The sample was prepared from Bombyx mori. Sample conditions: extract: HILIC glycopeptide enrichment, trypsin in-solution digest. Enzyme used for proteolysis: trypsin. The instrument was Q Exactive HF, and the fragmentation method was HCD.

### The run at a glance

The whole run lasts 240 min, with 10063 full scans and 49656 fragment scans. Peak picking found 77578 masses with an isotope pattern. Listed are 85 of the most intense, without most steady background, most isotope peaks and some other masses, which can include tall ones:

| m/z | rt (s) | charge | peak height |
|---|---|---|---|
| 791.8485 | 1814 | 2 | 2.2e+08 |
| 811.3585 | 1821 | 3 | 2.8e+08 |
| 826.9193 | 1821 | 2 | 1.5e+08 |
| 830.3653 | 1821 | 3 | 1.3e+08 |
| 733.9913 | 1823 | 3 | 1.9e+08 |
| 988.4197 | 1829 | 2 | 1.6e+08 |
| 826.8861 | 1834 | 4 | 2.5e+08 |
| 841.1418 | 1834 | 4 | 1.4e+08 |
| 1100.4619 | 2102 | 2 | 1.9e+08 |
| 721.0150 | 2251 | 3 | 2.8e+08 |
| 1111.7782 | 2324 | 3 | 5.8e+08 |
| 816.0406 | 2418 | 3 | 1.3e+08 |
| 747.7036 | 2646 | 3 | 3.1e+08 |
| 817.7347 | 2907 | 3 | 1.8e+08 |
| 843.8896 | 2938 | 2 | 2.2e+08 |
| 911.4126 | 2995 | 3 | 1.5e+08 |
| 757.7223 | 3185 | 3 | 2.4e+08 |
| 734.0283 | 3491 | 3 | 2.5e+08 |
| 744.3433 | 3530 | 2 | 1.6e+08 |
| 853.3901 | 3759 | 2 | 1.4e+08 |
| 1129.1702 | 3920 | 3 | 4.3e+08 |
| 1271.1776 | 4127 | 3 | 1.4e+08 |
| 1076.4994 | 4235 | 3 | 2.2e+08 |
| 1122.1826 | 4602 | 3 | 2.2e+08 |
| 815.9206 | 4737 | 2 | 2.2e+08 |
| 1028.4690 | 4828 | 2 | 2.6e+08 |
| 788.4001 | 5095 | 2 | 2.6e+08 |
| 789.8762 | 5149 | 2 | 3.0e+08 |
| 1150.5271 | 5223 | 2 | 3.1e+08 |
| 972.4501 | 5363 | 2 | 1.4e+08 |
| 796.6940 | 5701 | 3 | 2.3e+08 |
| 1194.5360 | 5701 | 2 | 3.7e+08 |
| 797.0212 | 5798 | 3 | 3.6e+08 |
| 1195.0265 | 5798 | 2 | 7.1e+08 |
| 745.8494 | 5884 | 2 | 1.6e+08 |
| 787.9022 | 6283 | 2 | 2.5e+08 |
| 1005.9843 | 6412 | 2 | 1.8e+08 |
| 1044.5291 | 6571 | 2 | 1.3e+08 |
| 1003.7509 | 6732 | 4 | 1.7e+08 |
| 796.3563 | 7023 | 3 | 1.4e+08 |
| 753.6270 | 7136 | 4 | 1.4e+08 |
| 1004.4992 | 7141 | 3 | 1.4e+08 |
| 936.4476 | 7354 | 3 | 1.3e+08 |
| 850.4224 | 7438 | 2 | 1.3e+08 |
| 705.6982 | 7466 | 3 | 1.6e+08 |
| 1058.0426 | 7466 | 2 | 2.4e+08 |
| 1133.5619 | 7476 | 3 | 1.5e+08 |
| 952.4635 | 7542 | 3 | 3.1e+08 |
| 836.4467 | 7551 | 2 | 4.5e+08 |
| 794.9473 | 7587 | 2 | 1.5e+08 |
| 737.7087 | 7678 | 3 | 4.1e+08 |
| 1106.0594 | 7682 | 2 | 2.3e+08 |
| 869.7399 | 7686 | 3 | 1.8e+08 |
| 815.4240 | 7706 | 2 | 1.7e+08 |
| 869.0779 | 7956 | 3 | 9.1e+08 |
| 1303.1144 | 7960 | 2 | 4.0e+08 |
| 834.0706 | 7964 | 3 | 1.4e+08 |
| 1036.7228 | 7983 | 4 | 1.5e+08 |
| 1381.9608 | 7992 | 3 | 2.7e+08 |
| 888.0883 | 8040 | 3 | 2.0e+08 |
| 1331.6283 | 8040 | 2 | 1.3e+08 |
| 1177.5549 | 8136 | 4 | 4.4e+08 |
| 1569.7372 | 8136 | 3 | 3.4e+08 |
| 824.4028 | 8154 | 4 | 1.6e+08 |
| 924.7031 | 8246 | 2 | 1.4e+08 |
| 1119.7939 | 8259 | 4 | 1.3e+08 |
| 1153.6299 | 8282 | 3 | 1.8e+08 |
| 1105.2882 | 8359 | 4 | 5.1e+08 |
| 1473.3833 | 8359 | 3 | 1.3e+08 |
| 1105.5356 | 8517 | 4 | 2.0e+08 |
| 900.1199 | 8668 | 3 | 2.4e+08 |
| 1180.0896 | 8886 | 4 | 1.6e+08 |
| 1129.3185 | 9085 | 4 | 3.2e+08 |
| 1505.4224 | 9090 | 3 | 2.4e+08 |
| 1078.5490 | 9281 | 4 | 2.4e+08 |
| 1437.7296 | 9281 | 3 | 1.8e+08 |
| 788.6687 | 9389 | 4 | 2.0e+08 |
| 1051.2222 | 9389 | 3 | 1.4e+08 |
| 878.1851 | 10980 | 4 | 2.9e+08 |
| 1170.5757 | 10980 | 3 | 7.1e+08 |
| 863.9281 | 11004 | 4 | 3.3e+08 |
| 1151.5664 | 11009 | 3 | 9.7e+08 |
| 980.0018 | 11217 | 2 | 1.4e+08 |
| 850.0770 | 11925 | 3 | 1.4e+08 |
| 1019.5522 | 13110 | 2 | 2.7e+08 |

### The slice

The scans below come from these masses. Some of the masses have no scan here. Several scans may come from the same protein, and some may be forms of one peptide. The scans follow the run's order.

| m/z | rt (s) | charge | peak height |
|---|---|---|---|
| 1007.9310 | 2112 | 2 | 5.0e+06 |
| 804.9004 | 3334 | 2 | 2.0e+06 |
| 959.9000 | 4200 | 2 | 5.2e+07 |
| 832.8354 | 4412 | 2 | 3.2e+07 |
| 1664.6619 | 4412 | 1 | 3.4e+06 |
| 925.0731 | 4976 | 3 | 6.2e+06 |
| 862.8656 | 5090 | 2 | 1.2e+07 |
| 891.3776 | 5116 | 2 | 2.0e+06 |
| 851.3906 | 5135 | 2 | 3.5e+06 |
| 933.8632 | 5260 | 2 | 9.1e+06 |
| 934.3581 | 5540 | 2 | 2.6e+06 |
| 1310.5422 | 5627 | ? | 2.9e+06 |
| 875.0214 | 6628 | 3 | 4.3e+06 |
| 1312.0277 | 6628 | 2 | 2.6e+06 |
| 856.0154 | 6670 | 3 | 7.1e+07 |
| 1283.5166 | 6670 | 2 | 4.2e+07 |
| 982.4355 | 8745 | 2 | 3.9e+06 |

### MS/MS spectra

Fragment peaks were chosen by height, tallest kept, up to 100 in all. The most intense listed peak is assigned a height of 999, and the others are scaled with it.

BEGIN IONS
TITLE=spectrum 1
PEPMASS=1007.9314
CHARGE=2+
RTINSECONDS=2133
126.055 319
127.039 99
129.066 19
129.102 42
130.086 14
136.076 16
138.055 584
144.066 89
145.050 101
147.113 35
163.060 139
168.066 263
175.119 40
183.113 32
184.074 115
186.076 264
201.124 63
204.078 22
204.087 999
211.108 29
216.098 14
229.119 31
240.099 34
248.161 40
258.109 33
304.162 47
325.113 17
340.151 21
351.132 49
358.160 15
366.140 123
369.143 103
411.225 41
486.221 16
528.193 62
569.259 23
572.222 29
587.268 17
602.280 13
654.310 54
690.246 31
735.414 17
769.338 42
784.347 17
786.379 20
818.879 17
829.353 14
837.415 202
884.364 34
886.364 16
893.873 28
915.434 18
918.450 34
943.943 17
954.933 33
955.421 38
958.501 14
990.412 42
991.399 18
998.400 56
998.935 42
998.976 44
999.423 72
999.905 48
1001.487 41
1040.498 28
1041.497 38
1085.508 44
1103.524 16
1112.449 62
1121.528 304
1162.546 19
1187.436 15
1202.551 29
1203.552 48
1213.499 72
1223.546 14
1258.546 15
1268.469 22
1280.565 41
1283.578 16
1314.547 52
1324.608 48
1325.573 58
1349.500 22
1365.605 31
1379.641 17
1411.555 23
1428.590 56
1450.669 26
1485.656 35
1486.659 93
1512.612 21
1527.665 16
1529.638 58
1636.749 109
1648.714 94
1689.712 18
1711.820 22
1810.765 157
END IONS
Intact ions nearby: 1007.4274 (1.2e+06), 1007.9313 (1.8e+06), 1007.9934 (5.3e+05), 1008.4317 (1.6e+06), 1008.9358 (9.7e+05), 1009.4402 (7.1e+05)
Interpretation: EVEQTNTTNNDDGGEYTK (high, 99%)
From: LIM zinc-binding domain-containing protein (A0A8R1WIG1)
Interpreted peaks: 129.102: y1-H2O; 130.086: y1-NH3; 136.076: imm Y; 147.113: y1; 201.124: a2; 211.108: b2-H2O; 229.119: b2; 248.161: y2; 340.151: b3-H2O; 358.160: b3; 411.225: y3; 486.221: b4; 569.259: b5-H2O; 587.268: b5; 654.310: y6; 769.338: y7; 784.347: b7-H2O; 829.353: y15++; 884.364: y8; 893.873: y16++; 998.400: y9; 999.423: parent-NH3++; 1112.449: y10; 1213.499: y11; 1314.547: y12; 1411.555: y13-NH3; 1428.590: y13; 1512.612: y14-NH3; 1529.638: y14

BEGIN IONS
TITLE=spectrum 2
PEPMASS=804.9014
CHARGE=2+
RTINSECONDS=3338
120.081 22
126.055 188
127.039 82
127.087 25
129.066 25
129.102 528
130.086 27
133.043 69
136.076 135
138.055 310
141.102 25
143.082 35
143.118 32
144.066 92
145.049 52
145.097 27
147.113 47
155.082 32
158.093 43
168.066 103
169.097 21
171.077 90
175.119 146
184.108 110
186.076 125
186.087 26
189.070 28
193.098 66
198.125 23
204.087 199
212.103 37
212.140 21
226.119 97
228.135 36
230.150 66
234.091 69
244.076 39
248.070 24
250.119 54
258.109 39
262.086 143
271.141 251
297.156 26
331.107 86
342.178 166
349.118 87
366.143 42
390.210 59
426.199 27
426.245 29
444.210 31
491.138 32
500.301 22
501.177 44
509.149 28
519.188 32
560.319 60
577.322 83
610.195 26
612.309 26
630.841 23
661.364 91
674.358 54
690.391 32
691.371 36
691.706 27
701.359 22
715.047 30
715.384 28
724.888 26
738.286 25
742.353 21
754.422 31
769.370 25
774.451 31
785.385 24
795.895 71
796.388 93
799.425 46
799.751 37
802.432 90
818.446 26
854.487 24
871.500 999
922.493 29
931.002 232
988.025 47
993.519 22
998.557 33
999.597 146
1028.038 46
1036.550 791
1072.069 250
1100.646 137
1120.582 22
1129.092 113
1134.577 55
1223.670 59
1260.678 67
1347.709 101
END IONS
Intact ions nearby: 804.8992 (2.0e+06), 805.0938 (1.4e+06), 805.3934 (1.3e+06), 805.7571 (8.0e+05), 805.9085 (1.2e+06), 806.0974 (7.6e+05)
Interpretation: C(+57.02)TSC(+57.02)TKPITGIGGTR (high, 99%)
From: LIM zinc-binding domain-containing protein (A0A8R1WIG1)
Interpreted peaks: 133.043: a1; 158.093: y1-NH3; 175.119: y1; 228.135: int(GIG); 234.091: a2; 244.076: b2-H2O; 262.086: b2; 331.107: b3-H2O; 349.118: b3; 390.210: y4; 491.138: b4-H2O; 500.301: y10++; 509.149: b4; 560.319: y6; 610.195: b5; 630.841: y12++; 661.364: y7; 674.358: y13++; 724.888: y14++; 738.286: b6; 774.451: y8; 795.895: parent-H2O++; 796.388: parent-NH3++; 871.500: y9; 999.597: y10; 1100.646: y11; 1260.678: y12; 1347.709: y13

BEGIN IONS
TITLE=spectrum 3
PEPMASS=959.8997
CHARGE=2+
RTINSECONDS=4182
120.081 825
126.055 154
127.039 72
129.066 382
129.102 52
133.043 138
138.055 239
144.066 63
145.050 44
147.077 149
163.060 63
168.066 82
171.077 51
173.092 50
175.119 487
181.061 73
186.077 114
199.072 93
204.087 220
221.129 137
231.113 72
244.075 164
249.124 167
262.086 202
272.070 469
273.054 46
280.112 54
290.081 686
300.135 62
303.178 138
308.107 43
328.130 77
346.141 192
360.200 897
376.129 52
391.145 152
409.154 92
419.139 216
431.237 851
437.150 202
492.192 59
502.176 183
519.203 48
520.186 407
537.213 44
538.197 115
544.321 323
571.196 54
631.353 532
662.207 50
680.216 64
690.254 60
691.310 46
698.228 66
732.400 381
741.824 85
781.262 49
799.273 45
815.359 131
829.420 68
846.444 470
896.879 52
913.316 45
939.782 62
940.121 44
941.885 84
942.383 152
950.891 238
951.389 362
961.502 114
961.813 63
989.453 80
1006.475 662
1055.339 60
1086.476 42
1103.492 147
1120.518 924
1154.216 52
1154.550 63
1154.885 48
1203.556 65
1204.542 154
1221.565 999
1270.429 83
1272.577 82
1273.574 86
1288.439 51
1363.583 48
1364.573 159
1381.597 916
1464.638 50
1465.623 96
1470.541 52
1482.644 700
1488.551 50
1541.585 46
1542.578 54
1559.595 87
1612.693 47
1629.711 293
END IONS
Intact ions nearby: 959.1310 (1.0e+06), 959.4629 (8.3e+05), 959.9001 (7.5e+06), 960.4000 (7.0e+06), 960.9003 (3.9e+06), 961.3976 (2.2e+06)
Interpretation: EC(+57.02)FTC(+57.02)TNC(+57.02)NTSLAGQR (high, 99%)
From: LIM zinc-binding domain-containing protein (A0A8R1WIG1)
Interpreted peaks: 120.081: imm F; 129.066: int(AG); 133.043: imm C(cam); 175.119: y1; 221.129: int(FT-CO); 231.113: int(FT-H2O); 249.124: int(FT); 262.086: a2; 272.070: b2-H2O; 280.112: int(C(+57.02)F-CO); 290.081: b2; 303.178: y2; 308.107: int(C(+57.02)F); 360.200: y3; 376.129: int(C(+57.02)TN); 409.154: a3; 419.139: b3-H2O; 431.237: y4; 437.150: b3; 520.186: b4-H2O; 538.197: b4; 544.321: y5; 631.353: y6; 680.216: b5-H2O; 698.228: b5; 732.400: y7; 741.824: y13++; 781.262: b6-H2O; 799.273: b6; 815.359: y14++; 829.420: y8-NH3; 846.444: y8; 913.316: b7; 950.891: parent-H2O++; 951.389: parent-NH3++; 989.453: y9-NH3; 1006.475: y9; 1055.339: b8-H2O; 1103.492: y10-NH3; 1120.518: y10; 1203.556: y11-H2O; 1204.542: y11-NH3; 1221.565: y11; 1270.429: b10-H2O; 1288.439: b10; 1363.583: y12-H2O; 1364.573: y12-NH3; 1381.597: y12; 1464.638: y13-H2O; 1465.623: y13-NH3; 1470.541: b12-H2O; 1482.644: y13; 1488.551: b12; 1541.585: b13-H2O; 1542.578: b13-NH3; 1559.595: b13; 1612.693: y14-NH3; 1629.711: y14

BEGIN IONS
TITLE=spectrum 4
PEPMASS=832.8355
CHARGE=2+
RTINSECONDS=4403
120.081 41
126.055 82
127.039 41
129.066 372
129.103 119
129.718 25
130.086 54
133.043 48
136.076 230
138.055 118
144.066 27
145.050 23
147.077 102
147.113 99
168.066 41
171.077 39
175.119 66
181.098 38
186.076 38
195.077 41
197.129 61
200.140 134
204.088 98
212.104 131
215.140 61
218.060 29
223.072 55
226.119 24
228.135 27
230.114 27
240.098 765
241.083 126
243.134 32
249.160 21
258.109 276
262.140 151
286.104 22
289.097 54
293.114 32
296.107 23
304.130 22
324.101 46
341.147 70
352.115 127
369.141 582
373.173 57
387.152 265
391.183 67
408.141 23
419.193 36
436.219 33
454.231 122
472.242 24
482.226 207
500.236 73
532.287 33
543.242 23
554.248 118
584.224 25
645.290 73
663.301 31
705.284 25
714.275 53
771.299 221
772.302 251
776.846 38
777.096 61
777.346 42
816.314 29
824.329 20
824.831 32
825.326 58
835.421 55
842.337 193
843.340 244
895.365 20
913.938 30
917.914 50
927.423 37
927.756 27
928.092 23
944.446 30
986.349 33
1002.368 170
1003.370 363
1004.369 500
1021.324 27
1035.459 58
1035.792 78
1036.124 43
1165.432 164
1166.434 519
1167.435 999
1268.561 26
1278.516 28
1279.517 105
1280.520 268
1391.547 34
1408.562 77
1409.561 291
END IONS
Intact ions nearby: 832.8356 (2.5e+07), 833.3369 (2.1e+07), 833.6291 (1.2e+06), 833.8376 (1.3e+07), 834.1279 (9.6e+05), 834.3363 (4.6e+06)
Interpretation: EQEIYC(+57.02)AGC(+57.02)YEDK (high, 99%)
From: LIM zinc-binding domain-containing protein (A0A8R1WIG1)
Interpreted peaks: 129.103: y1-H2O; 130.086: y1-NH3; 133.043: imm C(cam); 136.076: imm Y; 147.113: y1; 230.114: a2; 240.098: b2-H2O; 241.083: b2-NH3; 258.109: b2; 262.140: y2; 289.097: int(C(+57.02)AG); 369.141: b3-H2O; 373.173: y3-H2O; 387.152: b3; 391.183: y3; 408.141: int(YED); 472.242: a4; 482.226: b4-H2O; 500.236: b4; 554.248: y4; 645.290: b5-H2O; 663.301: b5; 714.275: y5; 771.299: y6; 842.337: y7; 1002.368: y8; 1165.432: y9; 1278.516: y10

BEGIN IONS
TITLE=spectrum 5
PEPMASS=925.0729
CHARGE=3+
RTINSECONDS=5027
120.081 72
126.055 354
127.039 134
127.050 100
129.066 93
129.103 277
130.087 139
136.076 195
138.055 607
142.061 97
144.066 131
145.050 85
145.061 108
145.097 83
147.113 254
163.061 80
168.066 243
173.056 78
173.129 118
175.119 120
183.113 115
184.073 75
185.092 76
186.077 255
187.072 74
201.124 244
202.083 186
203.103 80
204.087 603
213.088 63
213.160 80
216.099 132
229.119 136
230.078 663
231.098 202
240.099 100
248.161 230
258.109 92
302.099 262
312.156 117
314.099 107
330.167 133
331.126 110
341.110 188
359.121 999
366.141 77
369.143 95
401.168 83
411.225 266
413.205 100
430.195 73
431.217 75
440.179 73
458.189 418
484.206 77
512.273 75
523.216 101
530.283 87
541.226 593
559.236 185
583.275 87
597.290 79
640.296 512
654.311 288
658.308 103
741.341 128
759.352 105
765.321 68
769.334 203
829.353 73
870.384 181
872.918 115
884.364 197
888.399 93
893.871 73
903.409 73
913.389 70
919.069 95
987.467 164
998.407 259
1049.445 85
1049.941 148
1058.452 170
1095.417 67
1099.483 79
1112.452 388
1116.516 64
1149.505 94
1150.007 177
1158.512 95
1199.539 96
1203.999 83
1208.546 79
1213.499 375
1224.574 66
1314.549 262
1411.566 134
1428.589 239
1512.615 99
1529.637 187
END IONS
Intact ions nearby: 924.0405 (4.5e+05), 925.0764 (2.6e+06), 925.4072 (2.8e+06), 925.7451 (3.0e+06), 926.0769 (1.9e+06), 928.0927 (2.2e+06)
Compared with scan 1, this peptide measures about 758.35 Da heavier. Recurring here: that scan's y9, y10, y11, y12, y13, y14, y15++ and y16++. Shifted by that mass: that scan's b2 to 987.467 (b9 here), b3 to 1116.516 (b10 here).
Interpretation: (+57.02)-DGEVTVTEVEQTNTTNNDDGGEYTK (medium, 75%); or D(+57.02)GEVTVTEVEQTNTTNNDDGGEYTK (very low, 10%); or something else (very low, 15%)
Localization is not certain.
From: LIM zinc-binding domain-containing protein (A0A8R1WIG1)
Interpreted peaks (top candidate): 129.103: y1-H2O; 130.087: y1-NH3; 136.076: imm Y; 145.061: a1; 147.113: y1; 173.056: b1; 173.129: int(VT-CO); 183.113: int(VT-H2O); 185.092: int(TT-H2O); 187.072: int(GE); 201.124: int(VT); 202.083: a2; 203.103: int(TT); 213.088: int(TE-H2O); 216.099: int(TN); 229.119: int(EV); 230.078: b2; 231.098: int(TE); 240.099: int(EQ-H2O); 248.161: y2; 258.109: int(EQ); 312.156: int(EVT-H2O); 330.167: int(EVT); 331.126: a3; 341.110: b3-H2O; 359.121: b3; 411.225: y3; 430.195: a4; 431.217: int(TVTE); 440.179: b4-H2O; 458.189: b4; 541.226: b5-H2O; 559.236: b5; 597.290: y5; 640.296: b6-H2O; 654.311: y6; 658.308: b6; 741.341: b7-H2O; 759.352: b7; 765.321: y14++; 769.334: y7; 829.353: y15++; 870.384: b8-H2O; 884.364: y8; 888.399: b8; 893.871: y16++; 919.069: parent-H2O+++; 987.467: b9; 998.407: y9; 1049.445: y19-H2O++; 1049.941: y19-NH3++; 1058.452: y19++; 1095.417: y10-NH3; 1099.483: y20-NH3++; 1112.452: y10; 1116.516: b10; 1149.505: y21-H2O++; 1150.007: y21-NH3++; 1158.512: y21++; 1199.539: y22-NH3++; 1213.499: y11; 1314.549: y12; 1411.566: y13-NH3; 1428.589: y13; 1512.615: y14-NH3; 1529.637: y14

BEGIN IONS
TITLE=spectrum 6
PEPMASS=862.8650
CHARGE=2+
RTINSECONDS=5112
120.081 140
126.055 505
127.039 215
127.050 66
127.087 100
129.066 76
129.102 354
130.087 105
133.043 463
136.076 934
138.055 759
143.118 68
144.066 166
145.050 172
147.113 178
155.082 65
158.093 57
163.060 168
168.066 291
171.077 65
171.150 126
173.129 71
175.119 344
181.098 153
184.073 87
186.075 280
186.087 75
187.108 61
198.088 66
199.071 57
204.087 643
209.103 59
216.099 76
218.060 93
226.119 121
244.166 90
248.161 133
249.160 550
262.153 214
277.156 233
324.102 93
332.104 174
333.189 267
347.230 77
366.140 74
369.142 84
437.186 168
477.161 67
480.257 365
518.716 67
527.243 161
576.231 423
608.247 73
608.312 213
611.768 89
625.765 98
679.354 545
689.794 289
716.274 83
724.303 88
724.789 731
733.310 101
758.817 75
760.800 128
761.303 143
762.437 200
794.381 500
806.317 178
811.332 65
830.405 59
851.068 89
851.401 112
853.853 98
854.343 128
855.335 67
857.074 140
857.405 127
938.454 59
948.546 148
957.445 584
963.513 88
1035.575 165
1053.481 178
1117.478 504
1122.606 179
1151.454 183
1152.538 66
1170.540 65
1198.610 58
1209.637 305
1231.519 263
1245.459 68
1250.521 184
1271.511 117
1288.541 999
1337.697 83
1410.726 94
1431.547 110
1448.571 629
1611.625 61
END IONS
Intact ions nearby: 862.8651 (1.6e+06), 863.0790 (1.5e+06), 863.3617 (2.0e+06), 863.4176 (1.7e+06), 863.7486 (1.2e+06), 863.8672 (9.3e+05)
Interpretation: IYC(+57.02)GNC(+57.02)YDAQFASR (high, 99%)
From: LIM zinc-binding domain-containing protein (A0A8R1WIG1)
Interpreted peaks: 120.081: imm F; 133.043: imm C(cam); 136.076: imm Y; 158.093: y1-NH3; 175.119: y1; 218.060: int(C(+57.02)G); 249.160: a2; 262.153: y2; 277.156: b2; 324.102: int(YC(+57.02)); 332.104: int(C(+57.02)GN); 333.189: y3; 437.186: b3; 480.257: y4; 608.247: b5; 608.312: y5; 679.354: y6; 716.274: y12-NH3++; 724.789: y12++; 794.381: y7; 806.317: y13++; 853.853: parent-H2O++; 854.343: parent-NH3++; 957.445: y8; 1117.478: y9; 1231.519: y10; 1245.459: b10; 1271.511: y11-NH3; 1288.541: y11; 1431.547: y12-NH3; 1448.571: y12; 1611.625: y13

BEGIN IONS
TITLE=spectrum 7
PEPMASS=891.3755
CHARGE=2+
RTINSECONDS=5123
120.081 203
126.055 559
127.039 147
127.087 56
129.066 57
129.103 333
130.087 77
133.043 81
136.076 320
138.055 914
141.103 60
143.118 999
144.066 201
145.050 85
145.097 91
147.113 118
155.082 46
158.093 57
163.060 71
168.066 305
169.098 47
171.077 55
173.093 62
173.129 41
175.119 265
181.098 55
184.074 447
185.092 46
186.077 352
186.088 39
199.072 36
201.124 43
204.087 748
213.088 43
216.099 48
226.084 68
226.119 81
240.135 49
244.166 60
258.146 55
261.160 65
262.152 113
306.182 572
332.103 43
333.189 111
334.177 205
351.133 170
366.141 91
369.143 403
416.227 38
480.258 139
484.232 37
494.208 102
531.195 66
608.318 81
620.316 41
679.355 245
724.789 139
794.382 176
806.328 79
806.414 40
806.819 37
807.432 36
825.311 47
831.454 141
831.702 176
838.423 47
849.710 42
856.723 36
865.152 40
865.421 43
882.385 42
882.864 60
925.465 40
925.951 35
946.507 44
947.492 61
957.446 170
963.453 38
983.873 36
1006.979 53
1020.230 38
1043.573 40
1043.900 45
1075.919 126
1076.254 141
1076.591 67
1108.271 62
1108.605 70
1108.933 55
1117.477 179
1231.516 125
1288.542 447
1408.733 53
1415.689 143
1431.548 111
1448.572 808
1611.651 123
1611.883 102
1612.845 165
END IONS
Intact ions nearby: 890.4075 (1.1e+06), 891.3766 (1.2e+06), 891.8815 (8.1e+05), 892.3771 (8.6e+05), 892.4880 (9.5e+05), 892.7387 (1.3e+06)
Against scan 6, the neutral mass is about 57.02 Da heavier. Shared peaks include scan 6's y8, y9, y10, y11, y12, y12++, y13 and y13++. Shifted by that mass: that scan's b2 to 334.177, b3 to 494.208.
Interpretation: (+57.02)-IYC(+57.02)GNC(+57.02)YDAQFASR (medium, 80%); or something else (very low, 20%)
From: LIM zinc-binding domain-containing protein (A0A8R1WIG1), if the peptide is right
Interpreted peaks: 120.081: imm F; 133.043: imm C(cam); 136.076: imm Y; 143.118: a1; 158.093: y1-NH3; 175.119: y1; 262.152: y2; 306.182: a2; 332.103: int(C(+57.02)GN); 333.189: y3; 334.177: b2; 480.258: y4; 494.208: b3; 608.318: y5; 679.355: y6; 724.789: y12++; 794.382: y7; 806.328: y13++; 825.311: b6; 882.864: parent-NH3++; 957.446: y8; 1117.477: y9; 1231.516: y10; 1288.542: y11; 1431.548: b11-H2O; 1448.572: y12; 1611.651: y13

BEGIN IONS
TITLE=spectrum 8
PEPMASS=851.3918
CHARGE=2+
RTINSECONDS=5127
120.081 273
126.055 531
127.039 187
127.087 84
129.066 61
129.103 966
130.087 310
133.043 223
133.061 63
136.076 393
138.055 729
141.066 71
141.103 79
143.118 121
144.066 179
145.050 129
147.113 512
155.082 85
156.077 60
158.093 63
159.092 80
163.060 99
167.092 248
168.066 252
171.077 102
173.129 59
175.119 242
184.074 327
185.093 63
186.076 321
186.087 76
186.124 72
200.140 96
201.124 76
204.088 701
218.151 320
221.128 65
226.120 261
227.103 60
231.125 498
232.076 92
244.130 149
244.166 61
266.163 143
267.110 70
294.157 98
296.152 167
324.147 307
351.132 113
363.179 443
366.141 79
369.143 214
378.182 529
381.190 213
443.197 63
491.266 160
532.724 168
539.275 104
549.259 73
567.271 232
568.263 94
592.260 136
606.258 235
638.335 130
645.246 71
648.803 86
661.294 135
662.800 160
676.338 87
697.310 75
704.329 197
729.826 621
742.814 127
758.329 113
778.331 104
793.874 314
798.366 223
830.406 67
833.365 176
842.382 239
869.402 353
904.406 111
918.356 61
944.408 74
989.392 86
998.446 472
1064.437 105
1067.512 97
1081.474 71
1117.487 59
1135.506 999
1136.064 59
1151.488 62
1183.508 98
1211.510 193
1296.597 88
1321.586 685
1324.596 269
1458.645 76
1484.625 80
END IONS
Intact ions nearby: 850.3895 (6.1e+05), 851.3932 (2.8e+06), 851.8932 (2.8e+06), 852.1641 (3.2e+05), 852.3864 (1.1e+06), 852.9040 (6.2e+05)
Interpretation: DKHWHEAC(+57.02)FLC(+57.02)AK (high, 99%)
From: LIM zinc-binding domain-containing protein (A0A8R1WIG1)
Interpreted peaks: 120.081: imm F; 129.103: y1-H2O; 130.087: y1-NH3; 133.043: imm C(cam); 147.113: y1; 159.092: imm W; 200.140: y2-H2O; 201.124: y2-NH3; 218.151: y2; 226.120: b2-H2O; 227.103: b2-NH3; 232.076: int(AC(+57.02)); 244.130: b2; 266.163: int(KH); 267.110: int(HE); 296.152: int(HW-CO); 324.147: int(HW); 363.179: b3-H2O; 378.182: y3; 381.190: b3; 491.266: y4; 532.724: b8++; 539.275: a4; 549.259: b4-H2O; 567.271: b4; 606.258: b9++; 638.335: y5; 661.294: y10++; 662.800: b10++; 676.338: a5; 704.329: b5; 729.826: y11++; 742.814: b11++; 778.331: b12++; 793.874: y12++; 798.366: y6; 833.365: b6; 842.382: parent-H2O++; 869.402: y7; 904.406: b7; 998.446: y8; 1064.437: b8; 1117.487: y9-H2O; 1135.506: y9; 1183.508: a9; 1211.510: b9; 1296.597: a10; 1321.586: y10; 1324.596: b10; 1458.645: y11; 1484.625: b11

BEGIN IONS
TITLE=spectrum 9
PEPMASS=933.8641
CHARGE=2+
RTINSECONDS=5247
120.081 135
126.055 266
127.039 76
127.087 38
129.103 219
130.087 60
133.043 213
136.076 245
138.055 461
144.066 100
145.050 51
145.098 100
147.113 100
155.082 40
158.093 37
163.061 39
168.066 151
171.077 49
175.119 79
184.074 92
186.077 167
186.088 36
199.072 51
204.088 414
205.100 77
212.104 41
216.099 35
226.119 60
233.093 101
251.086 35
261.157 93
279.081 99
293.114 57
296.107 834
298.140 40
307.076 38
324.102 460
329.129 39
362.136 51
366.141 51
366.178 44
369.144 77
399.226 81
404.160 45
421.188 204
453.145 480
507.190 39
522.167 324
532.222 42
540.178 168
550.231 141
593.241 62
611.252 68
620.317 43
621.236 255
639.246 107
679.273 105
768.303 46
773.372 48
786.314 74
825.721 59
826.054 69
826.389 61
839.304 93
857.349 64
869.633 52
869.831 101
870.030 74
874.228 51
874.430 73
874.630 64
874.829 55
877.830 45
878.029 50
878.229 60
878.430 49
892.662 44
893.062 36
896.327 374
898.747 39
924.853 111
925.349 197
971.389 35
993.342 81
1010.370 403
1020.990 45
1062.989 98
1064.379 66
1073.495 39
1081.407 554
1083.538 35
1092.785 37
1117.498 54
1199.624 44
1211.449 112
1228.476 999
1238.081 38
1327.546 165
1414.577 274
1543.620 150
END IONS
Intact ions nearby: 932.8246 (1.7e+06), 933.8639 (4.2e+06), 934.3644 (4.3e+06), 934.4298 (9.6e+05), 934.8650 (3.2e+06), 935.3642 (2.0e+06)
Interpretation: C(+57.02)YESVFANGC(+57.02)EEC(+57.02)NK (high, 99%)
From: LIM zinc-binding domain-containing protein (A0A8R1WIG1)
Interpreted peaks: 120.081: imm F; 129.103: y1-H2O; 130.087: y1-NH3; 133.043: a1; 136.076: imm Y; 147.113: y1; 158.093: int(AN-CO); 186.088: int(AN); 261.157: y2; 293.114: int(YE); 296.107: a2; 324.102: b2; 404.160: y3-NH3; 421.188: y3; 453.145: b3; 522.167: b4-H2O; 532.222: y4-H2O; 540.178: b4; 550.231: y4; 611.252: a5; 621.236: b5-H2O; 639.246: b5; 679.273: y5; 768.303: b6-H2O; 786.314: b6; 839.304: y6; 857.349: b7; 896.327: y7; 924.853: parent-H2O++; 925.349: parent-NH3++; 971.389: b8; 993.342: y8-NH3; 1010.370: y8; 1064.379: y9-NH3; 1081.407: y9; 1211.449: y10-NH3; 1228.476: y10; 1327.546: y11; 1414.577: y12; 1543.620: y13

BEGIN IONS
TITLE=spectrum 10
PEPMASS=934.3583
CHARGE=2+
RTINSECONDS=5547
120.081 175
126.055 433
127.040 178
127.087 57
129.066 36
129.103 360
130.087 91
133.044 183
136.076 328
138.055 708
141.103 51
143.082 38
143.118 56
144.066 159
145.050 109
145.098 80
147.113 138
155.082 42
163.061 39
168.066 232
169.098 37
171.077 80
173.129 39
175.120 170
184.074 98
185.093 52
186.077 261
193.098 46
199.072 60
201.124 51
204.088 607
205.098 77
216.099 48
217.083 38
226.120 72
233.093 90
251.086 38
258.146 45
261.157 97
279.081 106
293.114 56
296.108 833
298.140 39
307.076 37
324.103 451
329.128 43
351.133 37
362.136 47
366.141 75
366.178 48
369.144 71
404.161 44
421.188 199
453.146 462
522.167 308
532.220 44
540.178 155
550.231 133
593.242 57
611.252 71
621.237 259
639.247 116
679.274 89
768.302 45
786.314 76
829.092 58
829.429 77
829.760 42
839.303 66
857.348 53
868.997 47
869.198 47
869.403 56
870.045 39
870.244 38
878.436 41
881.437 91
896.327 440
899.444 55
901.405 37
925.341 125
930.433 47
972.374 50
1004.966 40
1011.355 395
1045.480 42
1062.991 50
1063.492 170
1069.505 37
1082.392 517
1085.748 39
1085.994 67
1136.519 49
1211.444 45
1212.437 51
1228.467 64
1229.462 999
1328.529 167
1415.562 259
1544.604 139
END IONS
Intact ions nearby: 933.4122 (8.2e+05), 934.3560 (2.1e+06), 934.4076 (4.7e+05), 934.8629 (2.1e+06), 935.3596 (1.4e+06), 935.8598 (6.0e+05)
Compared with scan 9, the neutral mass is about 0.99 Da heavier. The peaks in common include that scan's b7, y1, y2, y3, y4, y5, y6 and y7. Shifted by that mass: scan 9's b8 to 972.374, y8 to 1011.355, y9 to 1082.392, y10 to 1229.462, y11 to 1328.529.
Interpretation: C(+57.02)YESVFAN(+0.98)GC(+57.02)EEC(+57.02)NK (high, 99%)
From: LIM zinc-binding domain-containing protein (A0A8R1WIG1)
Interpreted peaks: 120.081: imm F; 129.103: y1-H2O; 130.087: y1-NH3; 133.044: a1; 136.076: imm Y; 147.113: y1; 199.072: int(ES-H2O); 217.083: int(ES); 261.157: y2; 293.114: int(YE); 296.108: a2; 324.103: b2; 404.161: y3-NH3; 421.188: y3; 453.146: b3; 522.167: b4-H2O; 532.220: y4-H2O; 540.178: b4; 550.231: y4; 611.252: a5; 621.237: b5-H2O; 639.247: b5; 679.274: y5; 768.302: b6-H2O; 786.314: b6; 839.303: y6; 857.348: b7; 896.327: y7; 925.341: parent-H2O++; 972.374: b8; 1011.355: y8; 1082.392: y9; 1211.444: y10-H2O; 1212.437: y10-NH3; 1229.462: y10; 1328.529: y11; 1415.562: y12; 1544.604: y13

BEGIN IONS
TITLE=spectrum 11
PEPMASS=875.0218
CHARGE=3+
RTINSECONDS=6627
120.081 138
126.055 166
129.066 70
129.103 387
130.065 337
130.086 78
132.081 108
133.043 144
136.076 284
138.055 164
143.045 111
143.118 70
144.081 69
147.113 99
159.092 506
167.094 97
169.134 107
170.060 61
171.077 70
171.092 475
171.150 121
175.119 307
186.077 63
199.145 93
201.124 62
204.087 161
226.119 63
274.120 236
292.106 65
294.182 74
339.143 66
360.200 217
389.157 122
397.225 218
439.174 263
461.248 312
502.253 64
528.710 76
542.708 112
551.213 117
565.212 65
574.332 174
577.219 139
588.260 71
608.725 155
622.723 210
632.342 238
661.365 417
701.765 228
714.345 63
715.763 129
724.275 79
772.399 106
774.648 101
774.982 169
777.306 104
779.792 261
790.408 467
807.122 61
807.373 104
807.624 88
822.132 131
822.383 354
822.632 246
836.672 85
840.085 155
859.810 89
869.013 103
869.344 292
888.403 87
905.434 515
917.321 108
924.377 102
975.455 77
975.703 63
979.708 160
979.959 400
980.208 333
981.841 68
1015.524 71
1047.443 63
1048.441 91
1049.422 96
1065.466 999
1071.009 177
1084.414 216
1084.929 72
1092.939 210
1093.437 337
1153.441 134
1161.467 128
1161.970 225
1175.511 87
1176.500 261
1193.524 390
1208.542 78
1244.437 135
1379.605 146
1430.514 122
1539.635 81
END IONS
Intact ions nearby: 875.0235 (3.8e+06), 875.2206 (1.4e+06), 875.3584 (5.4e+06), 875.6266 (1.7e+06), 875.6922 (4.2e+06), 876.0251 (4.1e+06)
Interpretation: DWHSGH(+57.02)FC(+57.02)C(+57.02)WQC(+57.02)DESLTGQR (medium, 75%); or something else (very low, 25%)
From: LIM zinc-binding domain-containing protein (A0A8R1WIG1), if the peptide is right
Interpreted peaks: 120.081: imm F; 133.043: imm C(cam); 159.092: imm W; 175.119: y1; 201.124: int(SL); 274.120: a2; 339.143: int(SGH(+57.02)); 360.200: y3; 389.157: b6++; 439.174: b3; 461.248: y4; 542.708: b8++; 565.212: b5-H2O; 574.332: y5; 588.260: y10-H2O++; 622.723: b9++; 661.365: y6; 715.763: b10++; 772.399: y7-H2O; 774.648: y18+++; 774.982: y18+++ isotope; 777.306: b6; 779.792: b11++; 790.408: y7; 836.672: y19+++; 859.810: b12++; 869.013: parent-H2O+++; 869.344: parent-NH3+++; 888.403: y8-NH3; 905.434: y8; 917.321: b13++; 924.377: b7; 981.841: b14++; 1048.441: y9-NH3; 1049.422: y16++; 1065.466: y9; 1084.414: b8; 1092.939: y17++; 1093.437: y17++ isotope; 1161.467: y18++; 1161.970: y18++ isotope; 1175.511: y10-H2O; 1176.500: y10-NH3; 1193.524: y10; 1244.437: b9; 1379.605: y11; 1430.514: b10; 1539.635: y12

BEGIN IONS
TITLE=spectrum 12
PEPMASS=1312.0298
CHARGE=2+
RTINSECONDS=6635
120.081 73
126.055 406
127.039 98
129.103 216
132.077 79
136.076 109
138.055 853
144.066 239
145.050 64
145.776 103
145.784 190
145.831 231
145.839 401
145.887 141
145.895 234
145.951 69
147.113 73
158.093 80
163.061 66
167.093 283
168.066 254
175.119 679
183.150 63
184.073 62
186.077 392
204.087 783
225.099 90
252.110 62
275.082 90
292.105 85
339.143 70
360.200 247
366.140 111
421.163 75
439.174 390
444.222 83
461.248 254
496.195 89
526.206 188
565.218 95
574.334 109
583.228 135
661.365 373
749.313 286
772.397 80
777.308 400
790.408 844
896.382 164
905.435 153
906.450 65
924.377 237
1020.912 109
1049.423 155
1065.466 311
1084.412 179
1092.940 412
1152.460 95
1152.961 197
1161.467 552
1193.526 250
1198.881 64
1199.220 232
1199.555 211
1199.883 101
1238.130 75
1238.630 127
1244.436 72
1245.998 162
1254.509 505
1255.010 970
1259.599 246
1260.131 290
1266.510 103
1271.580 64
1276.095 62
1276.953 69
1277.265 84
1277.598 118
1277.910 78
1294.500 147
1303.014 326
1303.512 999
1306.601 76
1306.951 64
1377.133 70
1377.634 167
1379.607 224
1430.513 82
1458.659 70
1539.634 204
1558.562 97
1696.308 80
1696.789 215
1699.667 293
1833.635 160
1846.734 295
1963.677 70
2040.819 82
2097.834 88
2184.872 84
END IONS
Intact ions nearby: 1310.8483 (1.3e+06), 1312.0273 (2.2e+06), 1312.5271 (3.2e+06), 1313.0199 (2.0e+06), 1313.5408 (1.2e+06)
Interpretation: DWHSGH(+57.02)FC(+57.02)C(+57.02)WQC(+57.02)DESLTGQR (fairly high, 90%)
From: LIM zinc-binding domain-containing protein (A0A8R1WIG1)
Interpreted peaks: 120.081: imm F; 158.093: y1-NH3; 175.119: y1; 225.099: int(HS); 252.110: int(GH(+57.02)); 339.143: int(SGH(+57.02)); 360.200: y3; 421.163: b3-H2O; 439.174: b3; 444.222: y4-NH3; 461.248: y4; 526.206: b4; 565.218: b5-H2O; 574.334: y5; 583.228: b5; 661.365: y6; 749.313: a6; 772.397: y7-H2O; 777.308: b6; 790.408: y7; 896.382: a7; 905.435: y8; 924.377: b7; 1020.912: y15++; 1049.423: y16++; 1065.466: y9; 1084.412: b8; 1092.940: y17++; 1152.460: y18-H2O++; 1152.961: y18-NH3++; 1161.467: y18++; 1193.526: y10; 1244.436: b9; 1245.998: y19-NH3++; 1254.509: y19++; 1255.010: y19++ isotope; 1303.014: parent-H2O++; 1303.512: parent-NH3++; 1379.607: y11; 1430.513: b10; 1539.634: y12; 1699.667: y13; 1833.635: b13; 1846.734: y14; 2040.819: y15; 2097.834: y16; 2184.872: y17

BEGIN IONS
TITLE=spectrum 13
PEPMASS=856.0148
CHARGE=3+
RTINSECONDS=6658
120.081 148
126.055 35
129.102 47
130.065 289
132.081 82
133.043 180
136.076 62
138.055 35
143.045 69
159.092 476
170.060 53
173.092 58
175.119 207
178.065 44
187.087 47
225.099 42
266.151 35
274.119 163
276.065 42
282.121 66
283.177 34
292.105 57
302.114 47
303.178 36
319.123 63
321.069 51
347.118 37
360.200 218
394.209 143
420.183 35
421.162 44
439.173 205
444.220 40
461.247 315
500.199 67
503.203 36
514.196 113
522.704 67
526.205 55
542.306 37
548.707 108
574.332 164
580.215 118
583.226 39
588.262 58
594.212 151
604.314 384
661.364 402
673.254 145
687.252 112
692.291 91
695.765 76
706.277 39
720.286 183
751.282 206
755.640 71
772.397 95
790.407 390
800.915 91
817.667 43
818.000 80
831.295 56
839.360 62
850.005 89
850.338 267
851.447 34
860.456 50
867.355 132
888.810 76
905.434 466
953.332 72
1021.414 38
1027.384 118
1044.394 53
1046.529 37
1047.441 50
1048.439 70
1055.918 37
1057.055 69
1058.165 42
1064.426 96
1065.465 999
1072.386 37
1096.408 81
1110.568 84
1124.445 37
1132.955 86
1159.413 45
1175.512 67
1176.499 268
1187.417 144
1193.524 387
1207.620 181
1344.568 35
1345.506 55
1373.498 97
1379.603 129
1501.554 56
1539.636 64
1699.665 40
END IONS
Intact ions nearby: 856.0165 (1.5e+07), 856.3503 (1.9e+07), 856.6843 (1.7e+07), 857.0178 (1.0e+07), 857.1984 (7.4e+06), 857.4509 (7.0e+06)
Compared with scan 12, this peptide measures about 57.02 Da lighter. The peaks in common include scan 12's y6, y7, y8, y9, y10, y11, y12 and y13. Moved by the same mass: scan 12's b6 to 720.286, b7 to 867.355, b8 to 1027.384, b9 to 1187.417, b10 to 1373.498.
Interpretation: DWHSGHFC(+57.02)C(+57.02)WQC(+57.02)DESLTGQR (high, 99%)
From: LIM zinc-binding domain-containing protein (A0A8R1WIG1)
Interpreted peaks: 120.081: imm F; 133.043: imm C(cam); 159.092: imm W; 175.119: y1; 225.099: int(HS); 274.119: a2; 276.065: int(C(+57.02)D); 282.121: int(HSG); 302.114: b2; 303.178: y2; 319.123: int(C(+57.02)W-CO); 321.069: int(C(+57.02)C(+57.02)); 347.118: int(C(+57.02)W); 360.200: y3; 421.162: b3-H2O; 439.173: b3; 444.220: y4-NH3; 461.247: y4; 514.196: b8++; 526.205: b4; 574.332: y5; 583.226: b5; 588.262: y10-H2O++; 594.212: b9++; 661.364: y6; 687.252: b10++; 692.291: a6; 720.286: b6; 751.282: b11++; 755.640: y18+++; 772.397: y7-H2O; 790.407: y7; 817.667: y19+++; 818.000: y19+++ isotope; 831.295: b12++; 839.360: a7; 850.005: parent-H2O+++; 850.338: y13++; 867.355: b7; 888.810: b13++; 905.434: y8; 953.332: b14++; 1027.384: b8; 1044.394: b16-H2O++; 1048.439: y9-NH3; 1055.918: y17-NH3++; 1064.426: y17++; 1065.465: y9; 1124.445: y18-NH3++; 1132.955: y18++; 1175.512: y10-H2O; 1176.499: y10-NH3; 1187.417: b9; 1193.524: y10; 1345.506: a10; 1373.498: b10; 1379.603: y11; 1501.554: b11; 1539.636: y12; 1699.665: y13

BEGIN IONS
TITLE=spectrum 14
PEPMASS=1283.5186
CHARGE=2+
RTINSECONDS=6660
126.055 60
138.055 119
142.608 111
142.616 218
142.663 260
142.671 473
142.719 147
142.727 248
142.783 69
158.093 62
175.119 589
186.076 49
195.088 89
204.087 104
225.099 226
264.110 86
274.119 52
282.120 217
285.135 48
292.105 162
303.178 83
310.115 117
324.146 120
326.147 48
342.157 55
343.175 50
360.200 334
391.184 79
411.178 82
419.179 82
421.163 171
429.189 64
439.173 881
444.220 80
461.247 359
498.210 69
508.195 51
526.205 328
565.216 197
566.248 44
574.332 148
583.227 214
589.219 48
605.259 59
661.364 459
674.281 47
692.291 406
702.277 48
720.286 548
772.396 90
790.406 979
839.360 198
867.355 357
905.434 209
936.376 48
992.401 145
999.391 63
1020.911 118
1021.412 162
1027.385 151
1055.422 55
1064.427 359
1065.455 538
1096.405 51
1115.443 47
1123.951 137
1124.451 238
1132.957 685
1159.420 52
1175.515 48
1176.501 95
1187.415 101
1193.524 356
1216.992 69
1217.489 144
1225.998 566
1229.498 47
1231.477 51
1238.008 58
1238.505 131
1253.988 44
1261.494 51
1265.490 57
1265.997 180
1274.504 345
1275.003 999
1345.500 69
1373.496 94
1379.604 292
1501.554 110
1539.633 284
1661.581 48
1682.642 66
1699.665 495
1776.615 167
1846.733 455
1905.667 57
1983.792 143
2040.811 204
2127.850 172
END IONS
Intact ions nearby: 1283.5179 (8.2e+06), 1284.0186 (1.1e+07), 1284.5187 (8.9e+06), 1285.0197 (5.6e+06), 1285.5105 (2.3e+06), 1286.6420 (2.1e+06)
The same neutral mass as scan 13, at another charge and at about the same time. Shared peaks include scan 13's y8, y9, y10, y11, y12, y13, y17++ and y18++.
Interpretation: DWHSGHFC(+57.02)C(+57.02)WQC(+57.02)DESLTGQR (high, 99%)
From: LIM zinc-binding domain-containing protein (A0A8R1WIG1)
Interpreted peaks: 158.093: y1-NH3; 175.119: y1; 195.088: int(GH); 225.099: int(HS); 264.110: int(HSG-H2O); 274.119: a2; 282.120: int(HSG); 285.135: int(HF); 303.178: y2; 324.146: int(WH); 342.157: int(GHF); 343.175: y3-NH3; 360.200: y3; 411.178: a3; 419.179: int(HSGH); 421.163: b3-H2O; 429.189: int(SGHF); 439.173: b3; 444.220: y4-NH3; 461.247: y4; 498.210: a4; 508.195: b4-H2O; 526.205: b4; 565.216: b5-H2O; 574.332: y5; 583.227: b5; 661.364: y6; 692.291: a6; 702.277: b6-H2O; 720.286: b6; 772.396: y7-H2O; 790.406: y7; 839.360: a7; 867.355: b7; 905.434: y8; 992.401: y15++; 999.391: a8; 1020.911: y16++; 1021.412: y16++ isotope; 1027.385: b8; 1055.422: y17-H2O++; 1064.427: y17++; 1065.455: y9; 1123.951: y18-H2O++; 1124.451: y18-NH3++; 1132.957: y18++; 1159.420: a9; 1175.515: y10-H2O; 1176.501: y10-NH3; 1187.415: b9; 1193.524: y10; 1216.992: y19-H2O++; 1217.489: y19-NH3++; 1225.998: y19++; 1274.504: parent-H2O++; 1275.003: parent-NH3++; 1345.500: a10; 1373.496: b10; 1379.604: y11; 1501.554: b11; 1539.633: y12; 1661.581: b12; 1682.642: y13-NH3; 1699.665: y13; 1776.615: b13; 1846.733: y14; 1905.667: b14; 1983.792: y15; 2040.811: y16; 2127.850: y17

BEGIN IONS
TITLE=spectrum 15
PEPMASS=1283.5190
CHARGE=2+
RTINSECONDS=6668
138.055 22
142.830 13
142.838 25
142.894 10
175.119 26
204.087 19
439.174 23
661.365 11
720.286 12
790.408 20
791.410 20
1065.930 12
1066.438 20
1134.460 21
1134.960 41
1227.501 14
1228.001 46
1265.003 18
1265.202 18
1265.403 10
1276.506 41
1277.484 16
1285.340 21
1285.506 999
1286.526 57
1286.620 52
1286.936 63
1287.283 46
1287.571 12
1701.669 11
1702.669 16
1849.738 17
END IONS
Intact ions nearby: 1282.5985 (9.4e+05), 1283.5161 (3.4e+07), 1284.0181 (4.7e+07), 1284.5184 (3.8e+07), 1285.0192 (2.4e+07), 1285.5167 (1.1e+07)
Same precursor as scan 14 and at about the same time. Recurring here: that scan's b3, b6, y1, y6 and y7.
Interpretation: DWHSGHFC(+57.02)C(+57.02)WQC(+57.02)DESLTGQR (fairly high, 90%)
From: LIM zinc-binding domain-containing protein (A0A8R1WIG1)
Interpreted peaks: 175.119: y1; 439.174: b3; 661.365: y6; 720.286: b6; 790.408: y7; 791.410: y7 isotope

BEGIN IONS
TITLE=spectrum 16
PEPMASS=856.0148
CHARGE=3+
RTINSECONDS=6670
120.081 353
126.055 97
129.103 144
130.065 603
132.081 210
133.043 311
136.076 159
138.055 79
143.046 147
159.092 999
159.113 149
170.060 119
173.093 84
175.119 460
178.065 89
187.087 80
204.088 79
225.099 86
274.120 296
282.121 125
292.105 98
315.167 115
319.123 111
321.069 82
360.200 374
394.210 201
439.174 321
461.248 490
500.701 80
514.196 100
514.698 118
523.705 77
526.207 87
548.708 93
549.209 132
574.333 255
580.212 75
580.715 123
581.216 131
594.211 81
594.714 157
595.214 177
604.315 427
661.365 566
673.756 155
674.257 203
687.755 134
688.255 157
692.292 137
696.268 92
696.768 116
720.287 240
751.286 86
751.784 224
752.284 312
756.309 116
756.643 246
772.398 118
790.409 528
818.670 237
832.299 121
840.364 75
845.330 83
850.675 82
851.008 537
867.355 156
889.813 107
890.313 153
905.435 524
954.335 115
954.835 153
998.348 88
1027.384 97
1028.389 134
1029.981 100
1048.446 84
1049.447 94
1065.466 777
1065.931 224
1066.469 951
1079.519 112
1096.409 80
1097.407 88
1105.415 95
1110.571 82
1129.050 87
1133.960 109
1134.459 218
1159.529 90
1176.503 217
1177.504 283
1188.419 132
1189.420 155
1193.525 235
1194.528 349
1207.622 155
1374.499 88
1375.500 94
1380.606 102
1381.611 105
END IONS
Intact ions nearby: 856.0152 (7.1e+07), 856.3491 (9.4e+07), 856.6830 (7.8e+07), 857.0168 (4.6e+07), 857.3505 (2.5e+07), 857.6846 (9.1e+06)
The same precursor as scan 13 and at about the same time. Shared peaks include scan 13's y3, y4, y5, y6, y7, y8, y9 and y10.
Interpretation: DWHSGHFC(+57.02)C(+57.02)WQC(+57.02)DESLTGQR (high, 99%)
From: LIM zinc-binding domain-containing protein (A0A8R1WIG1)
Interpreted peaks: 120.081: imm F; 133.043: imm C(cam); 159.092: imm W; 175.119: y1; 274.120: a2; 282.121: int(HSG); 360.200: y3; 439.174: b3; 461.248: y4; 514.196: b8++; 514.698: b8++ isotope; 526.207: b4; 574.333: y5; 594.211: b9++; 661.365: y6; 692.292: a6; 720.287: b6; 751.286: b11++; 772.398: y7-H2O; 790.409: y7; 867.355: b7; 905.435: y8; 1027.384: b8; 1048.446: y9-NH3; 1049.447: y9-NH3 isotope; 1065.466: y9; 1066.469: y9 isotope; 1176.503: y10-NH3; 1177.504: y10-NH3 isotope; 1193.525: y10

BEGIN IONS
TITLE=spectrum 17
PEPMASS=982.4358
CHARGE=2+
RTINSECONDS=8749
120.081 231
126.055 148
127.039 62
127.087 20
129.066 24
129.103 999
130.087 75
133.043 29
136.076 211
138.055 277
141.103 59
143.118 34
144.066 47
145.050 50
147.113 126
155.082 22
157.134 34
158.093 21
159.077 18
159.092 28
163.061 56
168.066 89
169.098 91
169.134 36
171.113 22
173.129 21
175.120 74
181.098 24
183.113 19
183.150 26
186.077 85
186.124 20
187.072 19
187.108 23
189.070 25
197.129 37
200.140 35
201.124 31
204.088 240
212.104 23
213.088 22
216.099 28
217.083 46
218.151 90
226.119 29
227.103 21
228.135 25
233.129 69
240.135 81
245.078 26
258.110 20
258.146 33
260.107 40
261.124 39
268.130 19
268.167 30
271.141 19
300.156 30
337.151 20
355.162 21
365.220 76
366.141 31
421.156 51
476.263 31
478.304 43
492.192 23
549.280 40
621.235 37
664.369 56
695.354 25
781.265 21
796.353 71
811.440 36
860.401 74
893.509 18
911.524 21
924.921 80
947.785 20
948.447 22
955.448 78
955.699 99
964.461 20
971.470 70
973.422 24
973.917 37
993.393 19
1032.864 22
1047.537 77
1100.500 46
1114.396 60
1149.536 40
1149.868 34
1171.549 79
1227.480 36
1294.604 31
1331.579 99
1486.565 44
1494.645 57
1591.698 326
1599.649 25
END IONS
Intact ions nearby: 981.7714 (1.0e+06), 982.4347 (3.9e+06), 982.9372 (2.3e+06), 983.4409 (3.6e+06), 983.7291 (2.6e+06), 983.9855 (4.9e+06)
Interpretation: DEKPYC(+57.02)AEC(+57.02)FGELFAK (high, 99%)
From: LIM zinc-binding domain-containing protein (A0A8R1WIG1)
Interpreted peaks: 120.081: imm F; 129.103: y1-H2O; 130.087: y1-NH3; 133.043: imm C(cam); 136.076: imm Y; 147.113: y1; 200.140: y2-H2O; 201.124: y2-NH3; 217.083: a2; 218.151: y2; 245.078: b2; 300.156: int(GEL); 355.162: b3-H2O; 365.220: y3; 421.156: int(PYC(+57.02)); 478.304: y4; 492.192: int(PYC(+57.02)A); 621.235: int(PYC(+57.02)AE); 664.369: y6; 781.265: int(PYC(+57.02)AEC(+57.02)); 796.353: y13++; 811.440: y7; 860.401: y14++; 924.921: y15++; 971.470: y8; 973.422: parent-H2O++; 973.917: parent-NH3++; 993.393: b8; 1171.549: y10; 1331.579: y11; 1486.565: b12; 1494.645: y12; 1591.698: y13; 1599.649: b13

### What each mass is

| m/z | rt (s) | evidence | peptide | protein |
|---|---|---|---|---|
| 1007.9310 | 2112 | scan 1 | EVEQTNTTNNDDGGEYTK | LIM zinc-binding domain-containing protein (A0A8R1WIG1) |
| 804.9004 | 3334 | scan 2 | C(+57.02)TSC(+57.02)TKPITGIGGTR | LIM zinc-binding domain-containing protein (A0A8R1WIG1) |
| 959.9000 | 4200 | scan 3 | EC(+57.02)FTC(+57.02)TNC(+57.02)NTSLAGQR | LIM zinc-binding domain-containing protein (A0A8R1WIG1) |
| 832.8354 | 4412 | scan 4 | EQEIYC(+57.02)AGC(+57.02)YEDK | LIM zinc-binding domain-containing protein (A0A8R1WIG1) |
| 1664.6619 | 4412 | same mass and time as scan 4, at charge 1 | EQEIYC(+57.02)AGC(+57.02)YEDK | LIM zinc-binding domain-containing protein (A0A8R1WIG1) |
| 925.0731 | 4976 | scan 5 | (+57.02)-DGEVTVTEVEQTNTTNNDDGGEYTK (site uncertain) | LIM zinc-binding domain-containing protein (A0A8R1WIG1) |
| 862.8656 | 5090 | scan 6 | IYC(+57.02)GNC(+57.02)YDAQFASR | LIM zinc-binding domain-containing protein (A0A8R1WIG1) |
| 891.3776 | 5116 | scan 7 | (+57.02)-IYC(+57.02)GNC(+57.02)YDAQFASR (uncertain) | LIM zinc-binding domain-containing protein (A0A8R1WIG1), if the peptide is right |
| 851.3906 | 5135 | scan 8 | DKHWHEAC(+57.02)FLC(+57.02)AK | LIM zinc-binding domain-containing protein (A0A8R1WIG1) |
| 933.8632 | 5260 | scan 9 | C(+57.02)YESVFANGC(+57.02)EEC(+57.02)NK | LIM zinc-binding domain-containing protein (A0A8R1WIG1) |
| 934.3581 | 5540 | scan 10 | C(+57.02)YESVFAN(+0.98)GC(+57.02)EEC(+57.02)NK | LIM zinc-binding domain-containing protein (A0A8R1WIG1) |
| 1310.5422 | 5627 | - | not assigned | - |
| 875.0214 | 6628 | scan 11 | DWHSGH(+57.02)FC(+57.02)C(+57.02)WQC(+57.02)DESLTGQR (uncertain) | LIM zinc-binding domain-containing protein (A0A8R1WIG1), if the peptide is right |
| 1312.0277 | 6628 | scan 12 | DWHSGH(+57.02)FC(+57.02)C(+57.02)WQC(+57.02)DESLTGQR | LIM zinc-binding domain-containing protein (A0A8R1WIG1) |
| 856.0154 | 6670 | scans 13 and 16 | DWHSGHFC(+57.02)C(+57.02)WQC(+57.02)DESLTGQR | LIM zinc-binding domain-containing protein (A0A8R1WIG1) |
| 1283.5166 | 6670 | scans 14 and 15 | DWHSGHFC(+57.02)C(+57.02)WQC(+57.02)DESLTGQR | LIM zinc-binding domain-containing protein (A0A8R1WIG1) |
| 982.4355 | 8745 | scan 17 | DEKPYC(+57.02)AEC(+57.02)FGELFAK | LIM zinc-binding domain-containing protein (A0A8R1WIG1) |

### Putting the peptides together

- Scans 1, 2, 3, 4, 5, 6, 8, 9, 10, 12, 13, 14, 15, 16 and 17: 10 peptides of LIM zinc-binding domain-containing protein (A0A8R1WIG1). These scans cover residues 31-55, 60-79, 92-106, 119-131, 148-161, 206-218, 245-260, 265-280 and 282-296 of its 342 residues. Scans 7 and 11 may belong here too.